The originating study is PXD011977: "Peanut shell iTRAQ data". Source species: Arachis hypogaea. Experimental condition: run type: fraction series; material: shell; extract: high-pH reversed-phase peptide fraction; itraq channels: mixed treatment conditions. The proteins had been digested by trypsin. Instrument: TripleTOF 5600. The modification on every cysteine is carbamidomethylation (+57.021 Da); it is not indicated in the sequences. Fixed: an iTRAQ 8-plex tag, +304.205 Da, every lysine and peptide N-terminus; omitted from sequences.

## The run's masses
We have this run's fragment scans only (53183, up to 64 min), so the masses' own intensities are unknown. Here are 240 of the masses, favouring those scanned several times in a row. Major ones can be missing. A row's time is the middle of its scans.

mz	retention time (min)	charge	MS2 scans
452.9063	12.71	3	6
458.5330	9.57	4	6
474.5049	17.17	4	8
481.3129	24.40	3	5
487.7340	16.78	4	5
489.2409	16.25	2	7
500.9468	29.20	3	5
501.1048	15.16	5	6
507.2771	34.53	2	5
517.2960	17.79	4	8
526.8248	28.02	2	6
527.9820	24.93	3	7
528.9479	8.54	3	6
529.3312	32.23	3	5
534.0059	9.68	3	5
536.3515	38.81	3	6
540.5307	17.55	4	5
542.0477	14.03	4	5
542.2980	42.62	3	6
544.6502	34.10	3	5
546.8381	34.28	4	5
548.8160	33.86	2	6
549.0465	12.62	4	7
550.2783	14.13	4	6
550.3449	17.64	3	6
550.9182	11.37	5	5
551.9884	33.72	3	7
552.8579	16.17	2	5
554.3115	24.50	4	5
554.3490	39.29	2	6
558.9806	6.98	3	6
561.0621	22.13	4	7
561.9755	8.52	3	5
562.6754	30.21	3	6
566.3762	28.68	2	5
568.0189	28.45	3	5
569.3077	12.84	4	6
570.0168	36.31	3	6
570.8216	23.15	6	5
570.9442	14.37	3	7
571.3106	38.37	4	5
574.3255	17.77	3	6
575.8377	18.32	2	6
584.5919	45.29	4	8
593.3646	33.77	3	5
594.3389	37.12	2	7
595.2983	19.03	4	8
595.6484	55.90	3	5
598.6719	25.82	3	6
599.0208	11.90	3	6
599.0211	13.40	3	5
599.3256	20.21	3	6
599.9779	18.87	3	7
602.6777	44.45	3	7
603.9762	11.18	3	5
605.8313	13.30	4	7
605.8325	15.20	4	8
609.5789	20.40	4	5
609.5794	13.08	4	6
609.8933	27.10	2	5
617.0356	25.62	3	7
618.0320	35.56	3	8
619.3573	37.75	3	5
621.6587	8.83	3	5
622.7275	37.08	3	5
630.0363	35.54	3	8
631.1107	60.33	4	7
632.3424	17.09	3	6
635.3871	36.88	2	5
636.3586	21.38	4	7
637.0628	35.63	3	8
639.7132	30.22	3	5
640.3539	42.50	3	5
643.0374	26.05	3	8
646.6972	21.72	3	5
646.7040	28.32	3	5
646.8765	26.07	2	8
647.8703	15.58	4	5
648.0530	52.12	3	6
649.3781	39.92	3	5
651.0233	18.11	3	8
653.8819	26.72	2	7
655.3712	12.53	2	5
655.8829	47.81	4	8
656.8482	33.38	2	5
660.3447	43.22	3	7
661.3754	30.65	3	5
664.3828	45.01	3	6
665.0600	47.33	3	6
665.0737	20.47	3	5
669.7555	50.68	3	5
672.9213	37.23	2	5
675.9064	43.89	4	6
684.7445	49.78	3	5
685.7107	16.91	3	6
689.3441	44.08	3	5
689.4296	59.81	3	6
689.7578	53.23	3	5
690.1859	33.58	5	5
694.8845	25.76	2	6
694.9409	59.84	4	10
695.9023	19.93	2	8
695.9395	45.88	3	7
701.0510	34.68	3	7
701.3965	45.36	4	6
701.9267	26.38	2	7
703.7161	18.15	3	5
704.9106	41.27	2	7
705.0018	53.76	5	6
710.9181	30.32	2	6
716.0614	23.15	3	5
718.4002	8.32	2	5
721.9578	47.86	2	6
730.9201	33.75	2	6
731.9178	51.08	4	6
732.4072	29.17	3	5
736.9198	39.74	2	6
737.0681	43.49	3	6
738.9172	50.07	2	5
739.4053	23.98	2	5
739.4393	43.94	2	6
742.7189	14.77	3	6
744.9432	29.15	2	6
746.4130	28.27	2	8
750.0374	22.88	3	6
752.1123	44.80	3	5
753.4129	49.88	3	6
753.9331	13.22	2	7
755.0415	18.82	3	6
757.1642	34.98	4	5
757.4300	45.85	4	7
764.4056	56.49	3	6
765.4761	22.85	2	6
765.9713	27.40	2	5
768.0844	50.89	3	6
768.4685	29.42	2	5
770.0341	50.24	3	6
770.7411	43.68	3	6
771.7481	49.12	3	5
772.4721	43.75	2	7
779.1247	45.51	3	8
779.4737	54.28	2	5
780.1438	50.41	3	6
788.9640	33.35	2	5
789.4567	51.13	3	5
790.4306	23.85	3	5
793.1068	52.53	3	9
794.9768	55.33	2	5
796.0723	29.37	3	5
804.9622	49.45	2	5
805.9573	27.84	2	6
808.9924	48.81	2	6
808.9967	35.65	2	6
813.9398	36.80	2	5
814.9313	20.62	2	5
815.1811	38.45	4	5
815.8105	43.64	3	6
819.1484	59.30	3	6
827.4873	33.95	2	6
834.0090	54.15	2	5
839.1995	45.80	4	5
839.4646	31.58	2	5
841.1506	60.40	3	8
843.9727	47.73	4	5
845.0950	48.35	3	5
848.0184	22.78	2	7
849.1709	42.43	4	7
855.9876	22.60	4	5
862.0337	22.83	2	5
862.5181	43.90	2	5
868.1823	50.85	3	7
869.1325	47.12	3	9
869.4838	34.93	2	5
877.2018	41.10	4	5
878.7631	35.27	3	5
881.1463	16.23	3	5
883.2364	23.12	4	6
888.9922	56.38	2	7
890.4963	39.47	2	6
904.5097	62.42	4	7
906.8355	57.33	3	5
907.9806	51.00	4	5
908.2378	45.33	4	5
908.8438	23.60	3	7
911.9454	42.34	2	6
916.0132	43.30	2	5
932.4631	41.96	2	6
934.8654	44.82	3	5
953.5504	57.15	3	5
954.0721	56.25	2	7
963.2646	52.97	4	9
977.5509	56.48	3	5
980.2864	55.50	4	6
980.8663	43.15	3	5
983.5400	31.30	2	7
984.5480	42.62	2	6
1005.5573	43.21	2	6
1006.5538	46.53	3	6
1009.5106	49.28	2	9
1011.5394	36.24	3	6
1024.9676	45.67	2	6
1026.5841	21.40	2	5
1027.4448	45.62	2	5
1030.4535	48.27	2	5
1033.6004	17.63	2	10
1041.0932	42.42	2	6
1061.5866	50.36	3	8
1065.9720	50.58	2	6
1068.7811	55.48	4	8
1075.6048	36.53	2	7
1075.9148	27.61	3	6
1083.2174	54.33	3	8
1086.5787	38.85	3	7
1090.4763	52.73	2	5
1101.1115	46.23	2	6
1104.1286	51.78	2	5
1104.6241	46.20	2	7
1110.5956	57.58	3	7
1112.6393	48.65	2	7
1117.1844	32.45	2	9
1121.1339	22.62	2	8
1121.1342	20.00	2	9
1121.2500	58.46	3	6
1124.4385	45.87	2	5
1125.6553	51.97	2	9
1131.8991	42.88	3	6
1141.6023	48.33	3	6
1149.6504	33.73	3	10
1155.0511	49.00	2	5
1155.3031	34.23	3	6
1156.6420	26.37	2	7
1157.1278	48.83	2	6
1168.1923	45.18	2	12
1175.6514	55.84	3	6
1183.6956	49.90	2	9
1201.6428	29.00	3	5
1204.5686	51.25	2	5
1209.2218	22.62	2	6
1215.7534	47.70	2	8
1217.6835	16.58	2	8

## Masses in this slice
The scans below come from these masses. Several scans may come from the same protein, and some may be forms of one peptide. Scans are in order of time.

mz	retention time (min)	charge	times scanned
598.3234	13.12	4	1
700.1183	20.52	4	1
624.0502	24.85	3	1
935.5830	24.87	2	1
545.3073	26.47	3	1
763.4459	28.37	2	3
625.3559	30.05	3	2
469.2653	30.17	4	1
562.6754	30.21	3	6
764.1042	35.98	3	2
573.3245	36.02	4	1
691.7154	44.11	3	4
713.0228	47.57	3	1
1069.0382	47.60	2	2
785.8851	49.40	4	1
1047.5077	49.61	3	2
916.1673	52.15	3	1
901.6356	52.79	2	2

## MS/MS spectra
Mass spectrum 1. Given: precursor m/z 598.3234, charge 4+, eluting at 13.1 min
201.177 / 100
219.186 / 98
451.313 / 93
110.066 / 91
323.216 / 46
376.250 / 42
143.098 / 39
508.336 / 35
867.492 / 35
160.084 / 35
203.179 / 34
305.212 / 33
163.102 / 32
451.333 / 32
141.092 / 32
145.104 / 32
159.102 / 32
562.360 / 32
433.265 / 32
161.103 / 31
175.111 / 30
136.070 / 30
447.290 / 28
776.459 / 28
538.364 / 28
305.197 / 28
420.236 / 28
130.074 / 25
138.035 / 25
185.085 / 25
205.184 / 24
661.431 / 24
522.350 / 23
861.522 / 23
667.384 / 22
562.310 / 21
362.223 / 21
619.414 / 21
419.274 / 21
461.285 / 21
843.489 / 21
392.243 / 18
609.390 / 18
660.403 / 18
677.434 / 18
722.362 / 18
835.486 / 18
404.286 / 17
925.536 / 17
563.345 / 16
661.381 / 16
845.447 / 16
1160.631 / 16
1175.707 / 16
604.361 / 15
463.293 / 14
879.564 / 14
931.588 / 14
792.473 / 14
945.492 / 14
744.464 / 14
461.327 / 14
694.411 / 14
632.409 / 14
First choice: SVAVDIGSTSN[+0.9840]ETQSTGK (40%); else SVAVDIGSTSNETQSTGK via the M+1 peak (40%); else SVAVDIGSTSNETQ[+0.9840]STGK (5%)
The 1 Da shift has two readings: isotope or deamidation.
Fragment matches, taking the likeliest candidate: 305.197 [y3++]; 305.212 [cleaved tag]; 392.243 [b1]; 451.313 [y1]; 508.336 [y2]; 562.360 [b3]; 609.390 [y3]; 661.431 [b4]; 776.459 [b5]; 925.536 [y6]

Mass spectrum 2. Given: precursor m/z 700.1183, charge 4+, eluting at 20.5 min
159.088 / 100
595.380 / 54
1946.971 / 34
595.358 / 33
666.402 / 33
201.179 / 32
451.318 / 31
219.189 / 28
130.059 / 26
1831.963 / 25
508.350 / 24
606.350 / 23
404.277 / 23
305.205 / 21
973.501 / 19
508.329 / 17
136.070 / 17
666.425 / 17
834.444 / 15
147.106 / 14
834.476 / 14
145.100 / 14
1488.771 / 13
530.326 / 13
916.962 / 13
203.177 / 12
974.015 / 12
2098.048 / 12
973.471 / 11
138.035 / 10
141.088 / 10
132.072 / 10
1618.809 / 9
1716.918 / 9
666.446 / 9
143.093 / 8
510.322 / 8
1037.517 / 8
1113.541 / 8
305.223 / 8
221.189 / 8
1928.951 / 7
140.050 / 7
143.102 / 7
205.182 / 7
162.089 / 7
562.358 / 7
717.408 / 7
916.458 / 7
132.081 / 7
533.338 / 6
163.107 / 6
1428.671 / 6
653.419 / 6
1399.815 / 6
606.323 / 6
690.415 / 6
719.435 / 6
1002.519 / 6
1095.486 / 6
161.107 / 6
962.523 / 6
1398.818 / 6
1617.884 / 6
First choice: VSDIDQPSRADEVDNWASGK (99%)
Fragment matches: 404.277 [b1]; 451.318 [y1]; 508.350 [y2]; 595.380 [y3]; 606.350 [b3]; 666.402 [y4]; 719.435 [b4]; 834.444 [b5]; 834.476 [y5-H2O]; 916.458 [b14++]; 916.962 [b14++ iso1]; 962.523 [b6]; 973.471 [b15++]; 973.501 [y15-H2O++]; 1488.771 [b11]; 1928.951 [b15-NH3]; 1946.971 [y15-NH3]

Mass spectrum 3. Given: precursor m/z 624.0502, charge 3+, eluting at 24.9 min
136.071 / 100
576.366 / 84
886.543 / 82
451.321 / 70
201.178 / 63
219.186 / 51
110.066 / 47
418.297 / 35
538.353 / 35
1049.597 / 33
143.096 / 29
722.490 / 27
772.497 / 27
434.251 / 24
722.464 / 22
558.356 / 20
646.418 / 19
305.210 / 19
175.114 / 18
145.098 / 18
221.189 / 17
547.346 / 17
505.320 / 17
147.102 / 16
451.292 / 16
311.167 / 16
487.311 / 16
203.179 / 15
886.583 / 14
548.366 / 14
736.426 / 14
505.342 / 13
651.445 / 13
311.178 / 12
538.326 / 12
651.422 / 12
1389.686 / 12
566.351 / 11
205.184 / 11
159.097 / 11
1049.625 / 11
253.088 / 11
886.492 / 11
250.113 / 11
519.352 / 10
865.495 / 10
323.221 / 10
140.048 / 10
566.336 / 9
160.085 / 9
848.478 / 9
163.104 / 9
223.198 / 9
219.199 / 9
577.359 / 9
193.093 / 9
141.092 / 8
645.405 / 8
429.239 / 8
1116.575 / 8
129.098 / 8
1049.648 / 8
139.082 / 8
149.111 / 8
First choice: LSAPVNYVAISK (99%)
Fragment matches: 418.297 [b1]; 451.321 [y1]; 487.311 [b2-H2O]; 505.320 [b2]; 538.353 [y2]; 548.366 [a3]; 558.356 [b3-H2O]; 576.366 [b3]; 651.445 [y3]; 722.464 [y4]; 772.497 [b5]; 886.543 [b6]; 1049.597 [b7]

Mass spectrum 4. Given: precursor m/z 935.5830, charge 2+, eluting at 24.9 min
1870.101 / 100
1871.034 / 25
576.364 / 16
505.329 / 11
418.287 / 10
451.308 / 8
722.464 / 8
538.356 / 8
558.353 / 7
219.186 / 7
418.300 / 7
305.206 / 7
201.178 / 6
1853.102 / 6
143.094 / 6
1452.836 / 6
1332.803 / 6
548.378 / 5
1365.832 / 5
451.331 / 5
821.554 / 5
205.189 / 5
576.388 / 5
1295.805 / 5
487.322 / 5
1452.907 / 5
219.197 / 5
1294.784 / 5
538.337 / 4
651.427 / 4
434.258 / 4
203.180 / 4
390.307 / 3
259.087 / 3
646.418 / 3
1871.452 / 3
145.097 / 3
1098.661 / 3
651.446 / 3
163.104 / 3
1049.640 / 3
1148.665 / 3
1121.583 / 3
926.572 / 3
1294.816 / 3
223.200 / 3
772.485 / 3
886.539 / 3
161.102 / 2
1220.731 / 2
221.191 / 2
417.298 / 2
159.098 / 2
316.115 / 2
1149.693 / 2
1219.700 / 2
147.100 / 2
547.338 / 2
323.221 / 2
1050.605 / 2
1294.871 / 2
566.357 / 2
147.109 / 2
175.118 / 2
Same neutral mass as scan 3, at another charge and at about the same time. The peaks in common include scan 3's b1, b2, b3, b5, b6, y2 and y4.
First choice: LSAPVNYVAISK (99%)
Fragment matches: 390.307 [a1]; 418.300 [b1]; 487.322 [b2-H2O]; 505.329 [b2]; 538.356 [y2]; 548.378 [a3]; 558.353 [b3-H2O]; 576.364 [b3]; 651.427 [y3]; 722.464 [y4]; 772.485 [b5]; 821.554 [y5]; 886.539 [b6]; 926.572 [p-H2O++]; 1098.661 [y7]; 1148.665 [b8]; 1219.700 [b9]; 1294.784 [y9]; 1332.803 [b10]; 1452.836 [y11]

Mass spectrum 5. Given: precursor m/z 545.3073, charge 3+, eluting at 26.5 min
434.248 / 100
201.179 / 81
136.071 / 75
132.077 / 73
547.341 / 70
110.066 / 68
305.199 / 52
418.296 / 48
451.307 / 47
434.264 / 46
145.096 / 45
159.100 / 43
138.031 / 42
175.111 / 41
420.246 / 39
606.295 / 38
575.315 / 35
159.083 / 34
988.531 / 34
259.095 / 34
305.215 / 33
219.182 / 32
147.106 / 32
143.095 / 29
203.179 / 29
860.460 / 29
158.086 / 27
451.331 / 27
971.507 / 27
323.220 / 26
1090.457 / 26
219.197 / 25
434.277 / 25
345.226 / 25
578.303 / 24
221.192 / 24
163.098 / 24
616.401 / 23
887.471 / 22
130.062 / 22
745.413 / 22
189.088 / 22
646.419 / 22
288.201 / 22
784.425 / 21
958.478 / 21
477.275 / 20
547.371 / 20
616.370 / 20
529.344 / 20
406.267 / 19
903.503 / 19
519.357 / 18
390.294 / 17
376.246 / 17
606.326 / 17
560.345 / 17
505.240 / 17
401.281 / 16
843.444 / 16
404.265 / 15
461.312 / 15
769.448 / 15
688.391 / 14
First choice: ELVQDESQLLR (99%)
Fragment matches: 288.201 [y2]; 401.281 [y3]; 406.267 [a1]; 434.248 [b1]; 529.344 [y4]; 547.341 [b2]; 616.370 [y5]; 646.419 [b3]; 745.413 [y6]; 860.460 [y7]

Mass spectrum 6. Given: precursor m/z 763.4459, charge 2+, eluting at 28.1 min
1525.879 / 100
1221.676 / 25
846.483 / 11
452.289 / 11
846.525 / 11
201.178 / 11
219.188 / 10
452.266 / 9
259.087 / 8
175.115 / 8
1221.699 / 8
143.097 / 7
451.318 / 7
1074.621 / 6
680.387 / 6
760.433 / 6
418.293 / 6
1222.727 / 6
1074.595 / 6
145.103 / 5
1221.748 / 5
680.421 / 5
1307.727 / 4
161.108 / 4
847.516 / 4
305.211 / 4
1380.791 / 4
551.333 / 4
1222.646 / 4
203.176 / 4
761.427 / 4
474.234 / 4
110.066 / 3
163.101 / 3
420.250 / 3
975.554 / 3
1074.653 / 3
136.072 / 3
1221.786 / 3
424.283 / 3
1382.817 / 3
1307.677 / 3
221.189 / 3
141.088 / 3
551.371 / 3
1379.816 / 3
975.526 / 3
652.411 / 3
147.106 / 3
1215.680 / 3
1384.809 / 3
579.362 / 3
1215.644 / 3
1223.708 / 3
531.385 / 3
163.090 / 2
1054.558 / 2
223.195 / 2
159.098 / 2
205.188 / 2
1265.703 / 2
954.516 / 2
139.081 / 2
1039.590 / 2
First choice: FVEPVYNVVR (90%)
Fragment matches: 305.211 [cleaved tag]; 424.283 [a1]; 452.289 [b1]; 680.387 [b3]; 846.483 [y7]; 975.526 [y8]; 1039.590 [b6]; 1074.595 [y9]

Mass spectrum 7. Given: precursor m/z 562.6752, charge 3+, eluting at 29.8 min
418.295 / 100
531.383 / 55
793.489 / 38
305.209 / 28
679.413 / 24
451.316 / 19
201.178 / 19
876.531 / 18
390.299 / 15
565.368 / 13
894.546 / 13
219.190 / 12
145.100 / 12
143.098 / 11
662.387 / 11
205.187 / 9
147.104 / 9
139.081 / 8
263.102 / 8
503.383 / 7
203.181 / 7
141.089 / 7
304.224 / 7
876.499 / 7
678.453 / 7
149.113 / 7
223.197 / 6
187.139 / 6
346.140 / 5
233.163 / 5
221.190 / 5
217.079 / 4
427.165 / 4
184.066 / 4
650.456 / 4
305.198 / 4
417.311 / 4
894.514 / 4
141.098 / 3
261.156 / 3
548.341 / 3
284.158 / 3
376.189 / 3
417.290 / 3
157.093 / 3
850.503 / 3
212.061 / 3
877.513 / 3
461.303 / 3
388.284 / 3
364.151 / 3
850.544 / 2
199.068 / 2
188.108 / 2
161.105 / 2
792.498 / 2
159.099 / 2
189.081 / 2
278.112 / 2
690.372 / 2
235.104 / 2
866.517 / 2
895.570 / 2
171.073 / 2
First choice: ILFDTINNK (99%)
Fragment matches: 263.102 [FD internal]; 346.140 [FDT-H2O internal]; 364.151 [FDT internal]; 376.189 [LFD internal]; 390.299 [a1]; 418.295 [b1]; 451.316 [y1]; 503.383 [a2]; 531.383 [b2]; 548.341 [y2-NH3]; 565.368 [y2]; 650.456 [a3]; 662.387 [y3-NH3]; 678.453 [b3]; 679.413 [y3]; 792.498 [y4]; 793.489 [b4]; 876.499 [b5-H2O]; 894.514 [b5]

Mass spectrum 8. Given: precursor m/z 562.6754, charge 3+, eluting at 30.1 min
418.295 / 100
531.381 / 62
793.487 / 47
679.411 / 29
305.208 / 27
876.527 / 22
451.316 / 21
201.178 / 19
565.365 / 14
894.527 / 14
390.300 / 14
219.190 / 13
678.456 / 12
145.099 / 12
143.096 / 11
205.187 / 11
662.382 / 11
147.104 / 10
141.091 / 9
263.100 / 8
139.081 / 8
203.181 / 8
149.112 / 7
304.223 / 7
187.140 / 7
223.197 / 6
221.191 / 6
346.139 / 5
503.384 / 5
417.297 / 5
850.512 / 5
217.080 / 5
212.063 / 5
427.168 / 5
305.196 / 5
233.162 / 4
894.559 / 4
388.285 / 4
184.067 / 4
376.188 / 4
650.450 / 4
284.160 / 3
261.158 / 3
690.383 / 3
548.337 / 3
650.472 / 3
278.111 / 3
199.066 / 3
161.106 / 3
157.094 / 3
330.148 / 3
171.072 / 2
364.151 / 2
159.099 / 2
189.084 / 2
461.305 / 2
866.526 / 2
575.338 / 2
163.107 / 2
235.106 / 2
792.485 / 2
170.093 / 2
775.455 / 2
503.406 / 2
The same precursor as scan 7 and at about the same time. Recurring here: that scan's b2, b3, b4, b5, y1, y2, y3 and y4.
First choice: ILFDTINNK (99%)
Fragment matches: 346.139 [FDT-H2O internal]; 364.151 [FDT internal]; 376.188 [LFD internal]; 390.300 [a1]; 418.295 [b1]; 451.316 [y1]; 503.384 [a2]; 531.381 [b2]; 548.337 [y2-NH3]; 565.365 [y2]; 650.450 [a3]; 662.382 [y3-NH3]; 678.456 [b3]; 679.411 [y3]; 775.455 [b4-H2O]; 792.485 [y4]; 793.487 [b4]; 866.526 [a5]; 876.527 [b5-H2O]; 894.527 [b5]

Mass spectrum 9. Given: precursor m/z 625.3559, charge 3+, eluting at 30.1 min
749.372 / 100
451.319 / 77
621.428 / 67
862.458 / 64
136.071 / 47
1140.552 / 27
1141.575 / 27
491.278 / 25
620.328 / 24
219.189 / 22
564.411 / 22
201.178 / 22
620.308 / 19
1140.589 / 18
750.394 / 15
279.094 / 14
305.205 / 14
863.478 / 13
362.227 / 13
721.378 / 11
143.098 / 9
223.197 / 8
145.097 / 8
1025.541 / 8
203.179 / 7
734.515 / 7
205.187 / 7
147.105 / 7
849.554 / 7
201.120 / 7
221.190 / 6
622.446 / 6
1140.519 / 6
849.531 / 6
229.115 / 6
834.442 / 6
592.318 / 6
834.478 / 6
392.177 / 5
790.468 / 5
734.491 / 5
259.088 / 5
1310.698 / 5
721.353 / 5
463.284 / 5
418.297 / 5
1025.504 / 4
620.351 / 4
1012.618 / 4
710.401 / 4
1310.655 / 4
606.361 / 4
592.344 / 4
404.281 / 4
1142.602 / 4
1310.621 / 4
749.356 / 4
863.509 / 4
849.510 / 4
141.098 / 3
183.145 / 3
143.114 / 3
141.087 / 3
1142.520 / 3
First choice: GEEELYDLGLK (99%)
Fragment matches: 362.227 [b1]; 451.319 [y1]; 463.284 [a2]; 491.278 [b2]; 564.411 [y2]; 592.318 [a3]; 620.328 [b3]; 621.428 [y3]; 734.515 [y4]; 749.356 [b4]; 849.531 [y5]; 862.458 [b5]; 1012.618 [y6]; 1025.504 [b6]; 1140.552 [b7]; 1310.655 [b9]

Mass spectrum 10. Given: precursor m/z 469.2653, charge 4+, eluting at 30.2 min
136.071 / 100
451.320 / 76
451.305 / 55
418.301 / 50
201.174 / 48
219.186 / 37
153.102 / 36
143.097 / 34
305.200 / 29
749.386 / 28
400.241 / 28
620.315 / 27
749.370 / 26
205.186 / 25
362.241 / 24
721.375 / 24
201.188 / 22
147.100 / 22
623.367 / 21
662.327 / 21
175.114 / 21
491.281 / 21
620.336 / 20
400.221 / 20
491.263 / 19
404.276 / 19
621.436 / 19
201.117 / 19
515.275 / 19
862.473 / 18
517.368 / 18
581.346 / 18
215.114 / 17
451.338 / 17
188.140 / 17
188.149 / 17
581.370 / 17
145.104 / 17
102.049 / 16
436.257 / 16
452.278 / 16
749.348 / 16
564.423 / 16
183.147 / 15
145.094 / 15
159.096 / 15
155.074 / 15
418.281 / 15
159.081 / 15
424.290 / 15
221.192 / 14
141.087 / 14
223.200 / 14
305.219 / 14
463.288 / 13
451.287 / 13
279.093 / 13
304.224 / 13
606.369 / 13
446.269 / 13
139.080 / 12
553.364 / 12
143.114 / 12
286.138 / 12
The same neutral mass as scan 9, at another charge and at about the same time. Shared peaks include that scan's b2, b3, b4, y1 and y3.
First choice: GEEELYDLGLK (90%)
Fragment matches: 362.241 [b1]; 451.320 [y1]; 463.288 [a2]; 491.281 [b2]; 620.315 [b3]; 621.436 [y3]; 721.375 [a4]; 749.370 [b4]

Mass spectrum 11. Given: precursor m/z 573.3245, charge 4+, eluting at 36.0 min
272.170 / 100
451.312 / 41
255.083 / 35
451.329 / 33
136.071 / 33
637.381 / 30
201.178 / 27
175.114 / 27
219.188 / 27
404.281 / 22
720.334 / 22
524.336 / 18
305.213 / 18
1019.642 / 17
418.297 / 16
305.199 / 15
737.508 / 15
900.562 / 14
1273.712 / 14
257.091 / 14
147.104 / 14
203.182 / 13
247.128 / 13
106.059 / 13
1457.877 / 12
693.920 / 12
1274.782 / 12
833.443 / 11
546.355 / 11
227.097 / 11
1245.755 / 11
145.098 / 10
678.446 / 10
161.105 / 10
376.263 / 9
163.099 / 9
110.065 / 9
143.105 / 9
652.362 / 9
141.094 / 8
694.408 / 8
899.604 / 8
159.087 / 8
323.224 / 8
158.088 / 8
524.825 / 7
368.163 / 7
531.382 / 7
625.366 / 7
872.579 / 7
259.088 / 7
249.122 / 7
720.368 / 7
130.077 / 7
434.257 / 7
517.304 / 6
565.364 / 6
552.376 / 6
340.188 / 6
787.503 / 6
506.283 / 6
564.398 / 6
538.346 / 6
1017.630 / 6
First choice: KYFPELAIGFEDPR (99%)
Fragment matches: 272.170 [y2]; 305.213 [cleaved tag]; 340.188 [PEL internal]; 524.336 [b3++]; 637.381 [b5++]; 693.920 [b6++]; 720.334 [y6]; 737.508 [b1]; 872.579 [a2]; 900.562 [b2]; 1019.642 [a3]; 1457.877 [b7]

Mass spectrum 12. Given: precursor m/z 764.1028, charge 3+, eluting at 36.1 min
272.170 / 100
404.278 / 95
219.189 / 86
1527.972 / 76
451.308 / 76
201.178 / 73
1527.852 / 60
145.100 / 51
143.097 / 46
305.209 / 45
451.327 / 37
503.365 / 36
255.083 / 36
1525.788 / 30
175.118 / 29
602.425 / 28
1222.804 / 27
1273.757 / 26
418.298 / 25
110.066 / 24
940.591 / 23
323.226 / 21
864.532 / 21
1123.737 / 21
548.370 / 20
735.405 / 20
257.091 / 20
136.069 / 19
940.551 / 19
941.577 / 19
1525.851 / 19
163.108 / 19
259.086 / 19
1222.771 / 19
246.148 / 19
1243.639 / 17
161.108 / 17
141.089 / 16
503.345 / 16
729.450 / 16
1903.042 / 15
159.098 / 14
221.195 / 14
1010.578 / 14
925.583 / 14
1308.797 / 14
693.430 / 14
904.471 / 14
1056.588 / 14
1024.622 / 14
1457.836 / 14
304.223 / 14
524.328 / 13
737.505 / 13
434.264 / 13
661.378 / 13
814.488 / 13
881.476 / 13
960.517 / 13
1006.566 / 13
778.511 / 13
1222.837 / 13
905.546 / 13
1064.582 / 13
The same neutral mass as scan 11, in a different charge state and at about the same time. Shared peaks include scan 11's b1, b3++ and y2.
First choice: KYFPELAIGFEDPR (90%)
Fragment matches: 175.118 [y1]; 272.170 [y2]; 524.328 [b3++]; 737.505 [b1]; 814.488 [b9++]; 1243.639 [y11]; 1273.757 [b5]; 1457.836 [b7]

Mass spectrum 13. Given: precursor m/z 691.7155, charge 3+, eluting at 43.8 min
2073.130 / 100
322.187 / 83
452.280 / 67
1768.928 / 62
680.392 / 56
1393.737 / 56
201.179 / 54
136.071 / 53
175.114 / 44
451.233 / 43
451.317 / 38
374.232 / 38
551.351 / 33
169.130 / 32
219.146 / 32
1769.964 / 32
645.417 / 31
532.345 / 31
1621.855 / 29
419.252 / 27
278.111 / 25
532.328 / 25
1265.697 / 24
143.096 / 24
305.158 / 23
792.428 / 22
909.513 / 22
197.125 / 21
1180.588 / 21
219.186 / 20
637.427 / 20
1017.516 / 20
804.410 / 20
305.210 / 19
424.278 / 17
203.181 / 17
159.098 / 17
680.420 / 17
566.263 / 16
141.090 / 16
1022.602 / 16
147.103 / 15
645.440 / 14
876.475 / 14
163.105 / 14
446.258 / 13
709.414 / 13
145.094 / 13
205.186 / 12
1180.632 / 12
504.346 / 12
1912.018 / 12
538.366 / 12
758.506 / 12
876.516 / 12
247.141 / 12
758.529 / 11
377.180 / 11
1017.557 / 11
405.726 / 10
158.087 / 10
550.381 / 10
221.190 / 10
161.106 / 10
Against scan 6, this peptide measures about 547.25 Da heavier. Recurring here: that scan's b1 and b3. Moved by the same mass: that scan's y7 to 1393.737 (y11 here), y9 to 1621.855 (y13 here).
First choice: FVEPVYNVVRDEFR (99%)
Fragment matches: 305.158 [y2-NH3]; 322.187 [y2]; 424.278 [a1]; 451.233 [y3]; 452.280 [b1]; 551.351 [b2]; 566.263 [y4]; 680.392 [b3]; 804.410 [y6-NH3]; 876.475 [b12++]; 876.516 [b5]; 1017.516 [y8-NH3]; 1180.588 [y9-NH3]; 1393.737 [y11]; 1621.855 [y13]; 2073.130 [p]

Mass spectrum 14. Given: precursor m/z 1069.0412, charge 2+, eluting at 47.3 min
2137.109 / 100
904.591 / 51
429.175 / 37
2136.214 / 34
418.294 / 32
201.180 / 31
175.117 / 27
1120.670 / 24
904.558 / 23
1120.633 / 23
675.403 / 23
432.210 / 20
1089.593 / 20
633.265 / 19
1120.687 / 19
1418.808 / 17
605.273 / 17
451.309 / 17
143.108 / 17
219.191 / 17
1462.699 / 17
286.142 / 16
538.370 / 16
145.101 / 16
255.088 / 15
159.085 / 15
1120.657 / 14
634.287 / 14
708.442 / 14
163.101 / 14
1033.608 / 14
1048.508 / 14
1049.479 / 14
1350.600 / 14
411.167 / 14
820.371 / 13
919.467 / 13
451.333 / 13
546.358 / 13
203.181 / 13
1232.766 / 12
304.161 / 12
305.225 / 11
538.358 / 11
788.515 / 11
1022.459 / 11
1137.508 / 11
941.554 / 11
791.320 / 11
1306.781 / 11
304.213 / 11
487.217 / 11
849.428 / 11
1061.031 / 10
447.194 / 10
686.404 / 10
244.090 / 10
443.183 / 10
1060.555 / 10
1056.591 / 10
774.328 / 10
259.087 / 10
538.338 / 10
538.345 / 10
First choice: LQEIWDEVGESDEQR (90%)
Fragment matches: 175.117 [y1]; 418.294 [b1]; 546.358 [b2]; 634.287 [y5]; 675.403 [b3]; 1089.593 [b6]

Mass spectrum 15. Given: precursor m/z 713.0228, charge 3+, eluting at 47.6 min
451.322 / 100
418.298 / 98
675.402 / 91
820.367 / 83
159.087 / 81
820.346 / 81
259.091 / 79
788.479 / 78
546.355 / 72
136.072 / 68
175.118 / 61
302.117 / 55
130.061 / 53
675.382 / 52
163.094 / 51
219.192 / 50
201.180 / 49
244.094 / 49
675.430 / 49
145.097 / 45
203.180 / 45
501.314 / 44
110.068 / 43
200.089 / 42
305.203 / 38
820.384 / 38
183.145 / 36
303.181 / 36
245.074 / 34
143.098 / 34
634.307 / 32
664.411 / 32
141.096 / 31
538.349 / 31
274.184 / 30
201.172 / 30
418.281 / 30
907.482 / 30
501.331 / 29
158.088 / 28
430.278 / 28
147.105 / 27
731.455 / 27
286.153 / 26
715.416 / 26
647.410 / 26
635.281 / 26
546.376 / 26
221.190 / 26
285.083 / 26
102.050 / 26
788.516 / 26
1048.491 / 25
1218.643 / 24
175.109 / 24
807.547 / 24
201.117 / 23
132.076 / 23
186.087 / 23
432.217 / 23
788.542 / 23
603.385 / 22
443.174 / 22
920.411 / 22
Same neutral mass as scan 14, at another charge and at about the same time. Shared peaks include that scan's b1, b2, b3 and y1.
First choice: LQEIWDEVGESDEQR (99%)
Fragment matches: 175.118 [y1]; 286.153 [y2-NH3]; 303.181 [y2]; 418.298 [b1]; 432.217 [y3]; 546.355 [b2]; 647.410 [a3]; 675.402 [b3]; 788.479 [b4]; 820.346 [y7]; 1218.643 [b7]

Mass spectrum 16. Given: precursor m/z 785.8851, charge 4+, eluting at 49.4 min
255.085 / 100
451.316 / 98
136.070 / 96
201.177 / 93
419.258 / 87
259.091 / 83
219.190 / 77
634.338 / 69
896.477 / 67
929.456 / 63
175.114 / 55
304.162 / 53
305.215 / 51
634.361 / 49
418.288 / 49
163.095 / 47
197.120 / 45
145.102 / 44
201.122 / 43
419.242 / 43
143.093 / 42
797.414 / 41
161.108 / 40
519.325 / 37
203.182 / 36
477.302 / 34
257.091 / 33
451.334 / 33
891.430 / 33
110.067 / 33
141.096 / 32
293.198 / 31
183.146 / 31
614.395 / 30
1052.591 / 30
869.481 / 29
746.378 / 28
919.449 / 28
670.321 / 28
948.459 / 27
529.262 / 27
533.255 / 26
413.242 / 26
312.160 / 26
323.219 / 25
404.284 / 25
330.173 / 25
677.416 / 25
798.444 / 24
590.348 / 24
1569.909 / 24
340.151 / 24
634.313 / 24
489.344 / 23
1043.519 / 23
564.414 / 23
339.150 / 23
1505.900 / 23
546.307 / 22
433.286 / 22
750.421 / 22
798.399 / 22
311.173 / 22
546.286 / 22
First choice: VDDYVVGFDELGGTDEFSTEDLEER (90%)
Fragment matches: 304.162 [y2]; 305.215 [cleaved tag]; 404.284 [b1]; 529.262 [y4-NH3]; 546.286 [y4]; 634.338 [b3]; 797.414 [b4]; 896.477 [b5]

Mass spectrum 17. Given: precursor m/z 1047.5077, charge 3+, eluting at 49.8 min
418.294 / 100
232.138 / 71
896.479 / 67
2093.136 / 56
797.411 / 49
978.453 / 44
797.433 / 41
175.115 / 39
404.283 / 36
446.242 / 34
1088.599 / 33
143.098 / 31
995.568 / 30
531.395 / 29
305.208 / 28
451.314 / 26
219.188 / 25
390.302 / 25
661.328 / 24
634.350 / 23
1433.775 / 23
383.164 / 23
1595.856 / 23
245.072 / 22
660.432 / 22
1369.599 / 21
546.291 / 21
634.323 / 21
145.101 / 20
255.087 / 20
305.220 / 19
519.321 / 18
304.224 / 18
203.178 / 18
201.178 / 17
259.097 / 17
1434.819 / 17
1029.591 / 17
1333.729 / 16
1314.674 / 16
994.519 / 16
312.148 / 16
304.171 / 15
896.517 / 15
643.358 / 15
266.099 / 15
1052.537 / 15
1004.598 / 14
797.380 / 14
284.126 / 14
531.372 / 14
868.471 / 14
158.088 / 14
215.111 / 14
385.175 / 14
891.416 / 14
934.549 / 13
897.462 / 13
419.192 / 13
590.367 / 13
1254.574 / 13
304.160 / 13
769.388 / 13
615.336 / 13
Same neutral mass as scan 16, in a different charge state and at about the same time. Shared peaks include that scan's b1, b3, b4, b5, y2 and y4.
First choice: VDDYVVGFDELGGTDEFSTEDLEER (99%)
Fragment matches: 304.160 [y2]; 304.171 [VGF internal]; 404.283 [b1]; 519.321 [b2]; 546.291 [y4]; 634.323 [b3]; 661.328 [y5]; 797.411 [b4]; 891.416 [y7]; 896.479 [b5]; 978.453 [y8]; 1052.537 [b7]; 1254.574 [y10]; 1314.674 [b9]; 1369.599 [y11]

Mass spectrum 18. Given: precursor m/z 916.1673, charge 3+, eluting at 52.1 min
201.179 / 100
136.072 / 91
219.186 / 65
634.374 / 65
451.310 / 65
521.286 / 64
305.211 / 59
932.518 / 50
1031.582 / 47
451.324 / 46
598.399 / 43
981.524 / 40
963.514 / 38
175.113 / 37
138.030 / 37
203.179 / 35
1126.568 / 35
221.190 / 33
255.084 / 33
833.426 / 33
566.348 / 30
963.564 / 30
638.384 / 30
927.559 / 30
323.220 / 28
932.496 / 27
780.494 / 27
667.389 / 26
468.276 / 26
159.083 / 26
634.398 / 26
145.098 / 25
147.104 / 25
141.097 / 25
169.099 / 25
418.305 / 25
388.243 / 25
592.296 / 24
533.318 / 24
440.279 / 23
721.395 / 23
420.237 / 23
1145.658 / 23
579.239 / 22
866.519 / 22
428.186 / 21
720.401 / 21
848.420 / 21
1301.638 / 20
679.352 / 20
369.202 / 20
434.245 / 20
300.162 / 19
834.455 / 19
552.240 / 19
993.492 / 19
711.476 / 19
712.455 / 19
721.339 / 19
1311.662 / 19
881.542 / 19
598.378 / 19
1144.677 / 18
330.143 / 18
First choice: TDIPYSYVSVDQFSEIFK (90%)
Fragment matches: 451.324 [y1]; 521.286 [b2]; 598.378 [y2]; 634.374 [b3]; 711.476 [y3]; 927.559 [y5]; 963.514 [b6-H2O]; 981.524 [b6]; 1126.568 [b7-H2O]

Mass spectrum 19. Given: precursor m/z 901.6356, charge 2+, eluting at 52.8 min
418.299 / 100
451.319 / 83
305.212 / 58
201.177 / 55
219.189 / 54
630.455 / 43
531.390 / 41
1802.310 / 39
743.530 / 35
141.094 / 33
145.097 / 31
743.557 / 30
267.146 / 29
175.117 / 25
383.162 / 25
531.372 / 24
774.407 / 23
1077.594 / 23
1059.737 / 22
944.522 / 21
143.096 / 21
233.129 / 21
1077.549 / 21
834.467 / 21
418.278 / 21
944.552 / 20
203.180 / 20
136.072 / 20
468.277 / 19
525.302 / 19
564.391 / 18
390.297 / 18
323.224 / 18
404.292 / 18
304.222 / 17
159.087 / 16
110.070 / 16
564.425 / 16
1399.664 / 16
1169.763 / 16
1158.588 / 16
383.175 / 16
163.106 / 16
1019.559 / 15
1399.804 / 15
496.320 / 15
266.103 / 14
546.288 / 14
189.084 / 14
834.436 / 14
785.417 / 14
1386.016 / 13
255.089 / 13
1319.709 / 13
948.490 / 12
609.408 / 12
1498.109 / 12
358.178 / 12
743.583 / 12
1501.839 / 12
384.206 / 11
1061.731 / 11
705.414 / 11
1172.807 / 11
First choice: IIVLPTLALIK (99%)
Fragment matches: 305.212 [cleaved tag]; 390.297 [a1]; 418.299 [b1]; 451.319 [y1]; 531.372 [b2]; 564.391 [y2]; 630.455 [b3]; 743.530 [b4]; 1172.807 [y8]

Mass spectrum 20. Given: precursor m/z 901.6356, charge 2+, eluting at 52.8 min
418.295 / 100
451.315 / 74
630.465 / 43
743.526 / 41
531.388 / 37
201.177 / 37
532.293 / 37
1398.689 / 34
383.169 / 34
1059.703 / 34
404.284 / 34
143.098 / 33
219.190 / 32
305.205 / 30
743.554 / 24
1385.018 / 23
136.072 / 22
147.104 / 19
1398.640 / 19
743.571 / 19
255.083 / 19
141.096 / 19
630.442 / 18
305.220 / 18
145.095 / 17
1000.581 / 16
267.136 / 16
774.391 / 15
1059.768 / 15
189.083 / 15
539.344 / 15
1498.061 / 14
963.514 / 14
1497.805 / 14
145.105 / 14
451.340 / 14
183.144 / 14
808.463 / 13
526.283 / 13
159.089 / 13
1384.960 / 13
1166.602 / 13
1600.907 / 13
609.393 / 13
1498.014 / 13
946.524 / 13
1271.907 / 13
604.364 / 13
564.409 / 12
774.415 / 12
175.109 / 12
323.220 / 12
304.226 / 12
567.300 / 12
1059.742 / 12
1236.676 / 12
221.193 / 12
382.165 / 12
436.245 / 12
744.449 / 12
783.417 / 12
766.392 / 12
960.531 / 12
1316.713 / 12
Same precursor as scan 19 and at about the same time. The peaks in common include scan 19's b1, b3, b4 and y1.
First choice: IIVLPTLALIK (99%)
Fragment matches: 418.295 [b1]; 451.315 [y1]; 531.388 [b2]; 564.409 [y2]; 609.393 [PTLALI internal]; 630.442 [b3]; 743.526 [b4]; 1059.703 [y7]; 1384.960 [y10]

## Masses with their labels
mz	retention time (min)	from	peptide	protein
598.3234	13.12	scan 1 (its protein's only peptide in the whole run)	SVAVDIGSTSN[+0.9840]ETQSTGK (uncertain)	ABC transporter domain-containing protein (A0A445AZ12) (rests on one peptide)
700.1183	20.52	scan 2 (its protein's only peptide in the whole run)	VSDIDQPSRADEVDNWASGK	Uncharacterized protein (A0A445DN07) (rests on one peptide)
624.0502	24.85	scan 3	LSAPVNYVAISK	65-kDa microtubule-associated protein (A0A444YF82)
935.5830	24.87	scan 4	LSAPVNYVAISK	65-kDa microtubule-associated protein (A0A444YF82)
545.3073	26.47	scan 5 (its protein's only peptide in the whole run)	ELVQDESQLLR	Protein EXORDIUM (A0A445BTG0) (rests on one peptide)
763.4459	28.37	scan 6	FVEPVYNVVR	Peptidase A1 domain-containing protein (A0A445BTN3)
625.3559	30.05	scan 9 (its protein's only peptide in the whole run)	GEEELYDLGLK	Multiple inositol polyphosphate phosphatase 1 (A0A445B383) (rests on one peptide)
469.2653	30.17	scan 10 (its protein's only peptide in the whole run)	GEEELYDLGLK	Multiple inositol polyphosphate phosphatase 1 (A0A445B383) (rests on one peptide)
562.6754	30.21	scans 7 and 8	ILFDTINNK	Peptidase A1 domain-containing protein (A0A445BTN3)
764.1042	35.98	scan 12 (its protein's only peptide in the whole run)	KYFPELAIGFEDPR	PABS domain-containing protein (A0A445CB10) (rests on one peptide)
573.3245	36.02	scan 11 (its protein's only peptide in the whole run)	KYFPELAIGFEDPR	PABS domain-containing protein (A0A445CB10) (rests on one peptide)
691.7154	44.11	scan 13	FVEPVYNVVRDEFR	Peptidase A1 domain-containing protein (A0A445BTN3)
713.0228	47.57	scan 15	LQEIWDEVGESDEQR	65-kDa microtubule-associated protein (A0A444YF82)
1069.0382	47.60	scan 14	LQEIWDEVGESDEQR	65-kDa microtubule-associated protein (A0A444YF82)
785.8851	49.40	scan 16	VDDYVVGFDELGGTDEFSTEDLEER	Thioredoxin domain-containing protein (A0A6B9VGN9)
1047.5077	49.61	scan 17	VDDYVVGFDELGGTDEFSTEDLEER	Thioredoxin domain-containing protein (A0A6B9VGN9)
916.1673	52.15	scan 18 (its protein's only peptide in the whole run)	TDIPYSYVSVDQFSEIFK	ABC transporter domain-containing protein (A0A445AZ12) (rests on one peptide)
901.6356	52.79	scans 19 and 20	IIVLPTLALIK	Thioredoxin domain-containing protein (A0A6B9VGN9)

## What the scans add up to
- Scans 1 and 18: 2 peptides of ABC transporter domain-containing protein (Ahy_B01g056447, A0A445AZ12). These scans cover residues 468-485 and 823-840 of its 1450 residues.
- Scans 3, 4, 14 and 15: 2 peptides of 65-kDa microtubule-associated protein (Ahy_B07g088720, A0A444YF82). These scans cover residues 23-37 and 554-565 of its 582 residues.
- Scans 6, 7, 8 and 13: 3 peptides of Peptidase A1 domain-containing protein (Ahy_A08g038528, A0A445BTN3). These scans cover residues 357-370 and 452-460 of its 469 residues.
- Scans 16, 17, 19 and 20: 2 peptides of Thioredoxin domain-containing protein (DS421_19g673140, A0A6B9VGN9). These scans cover residues 135-145 and 149-173 of its 210 residues.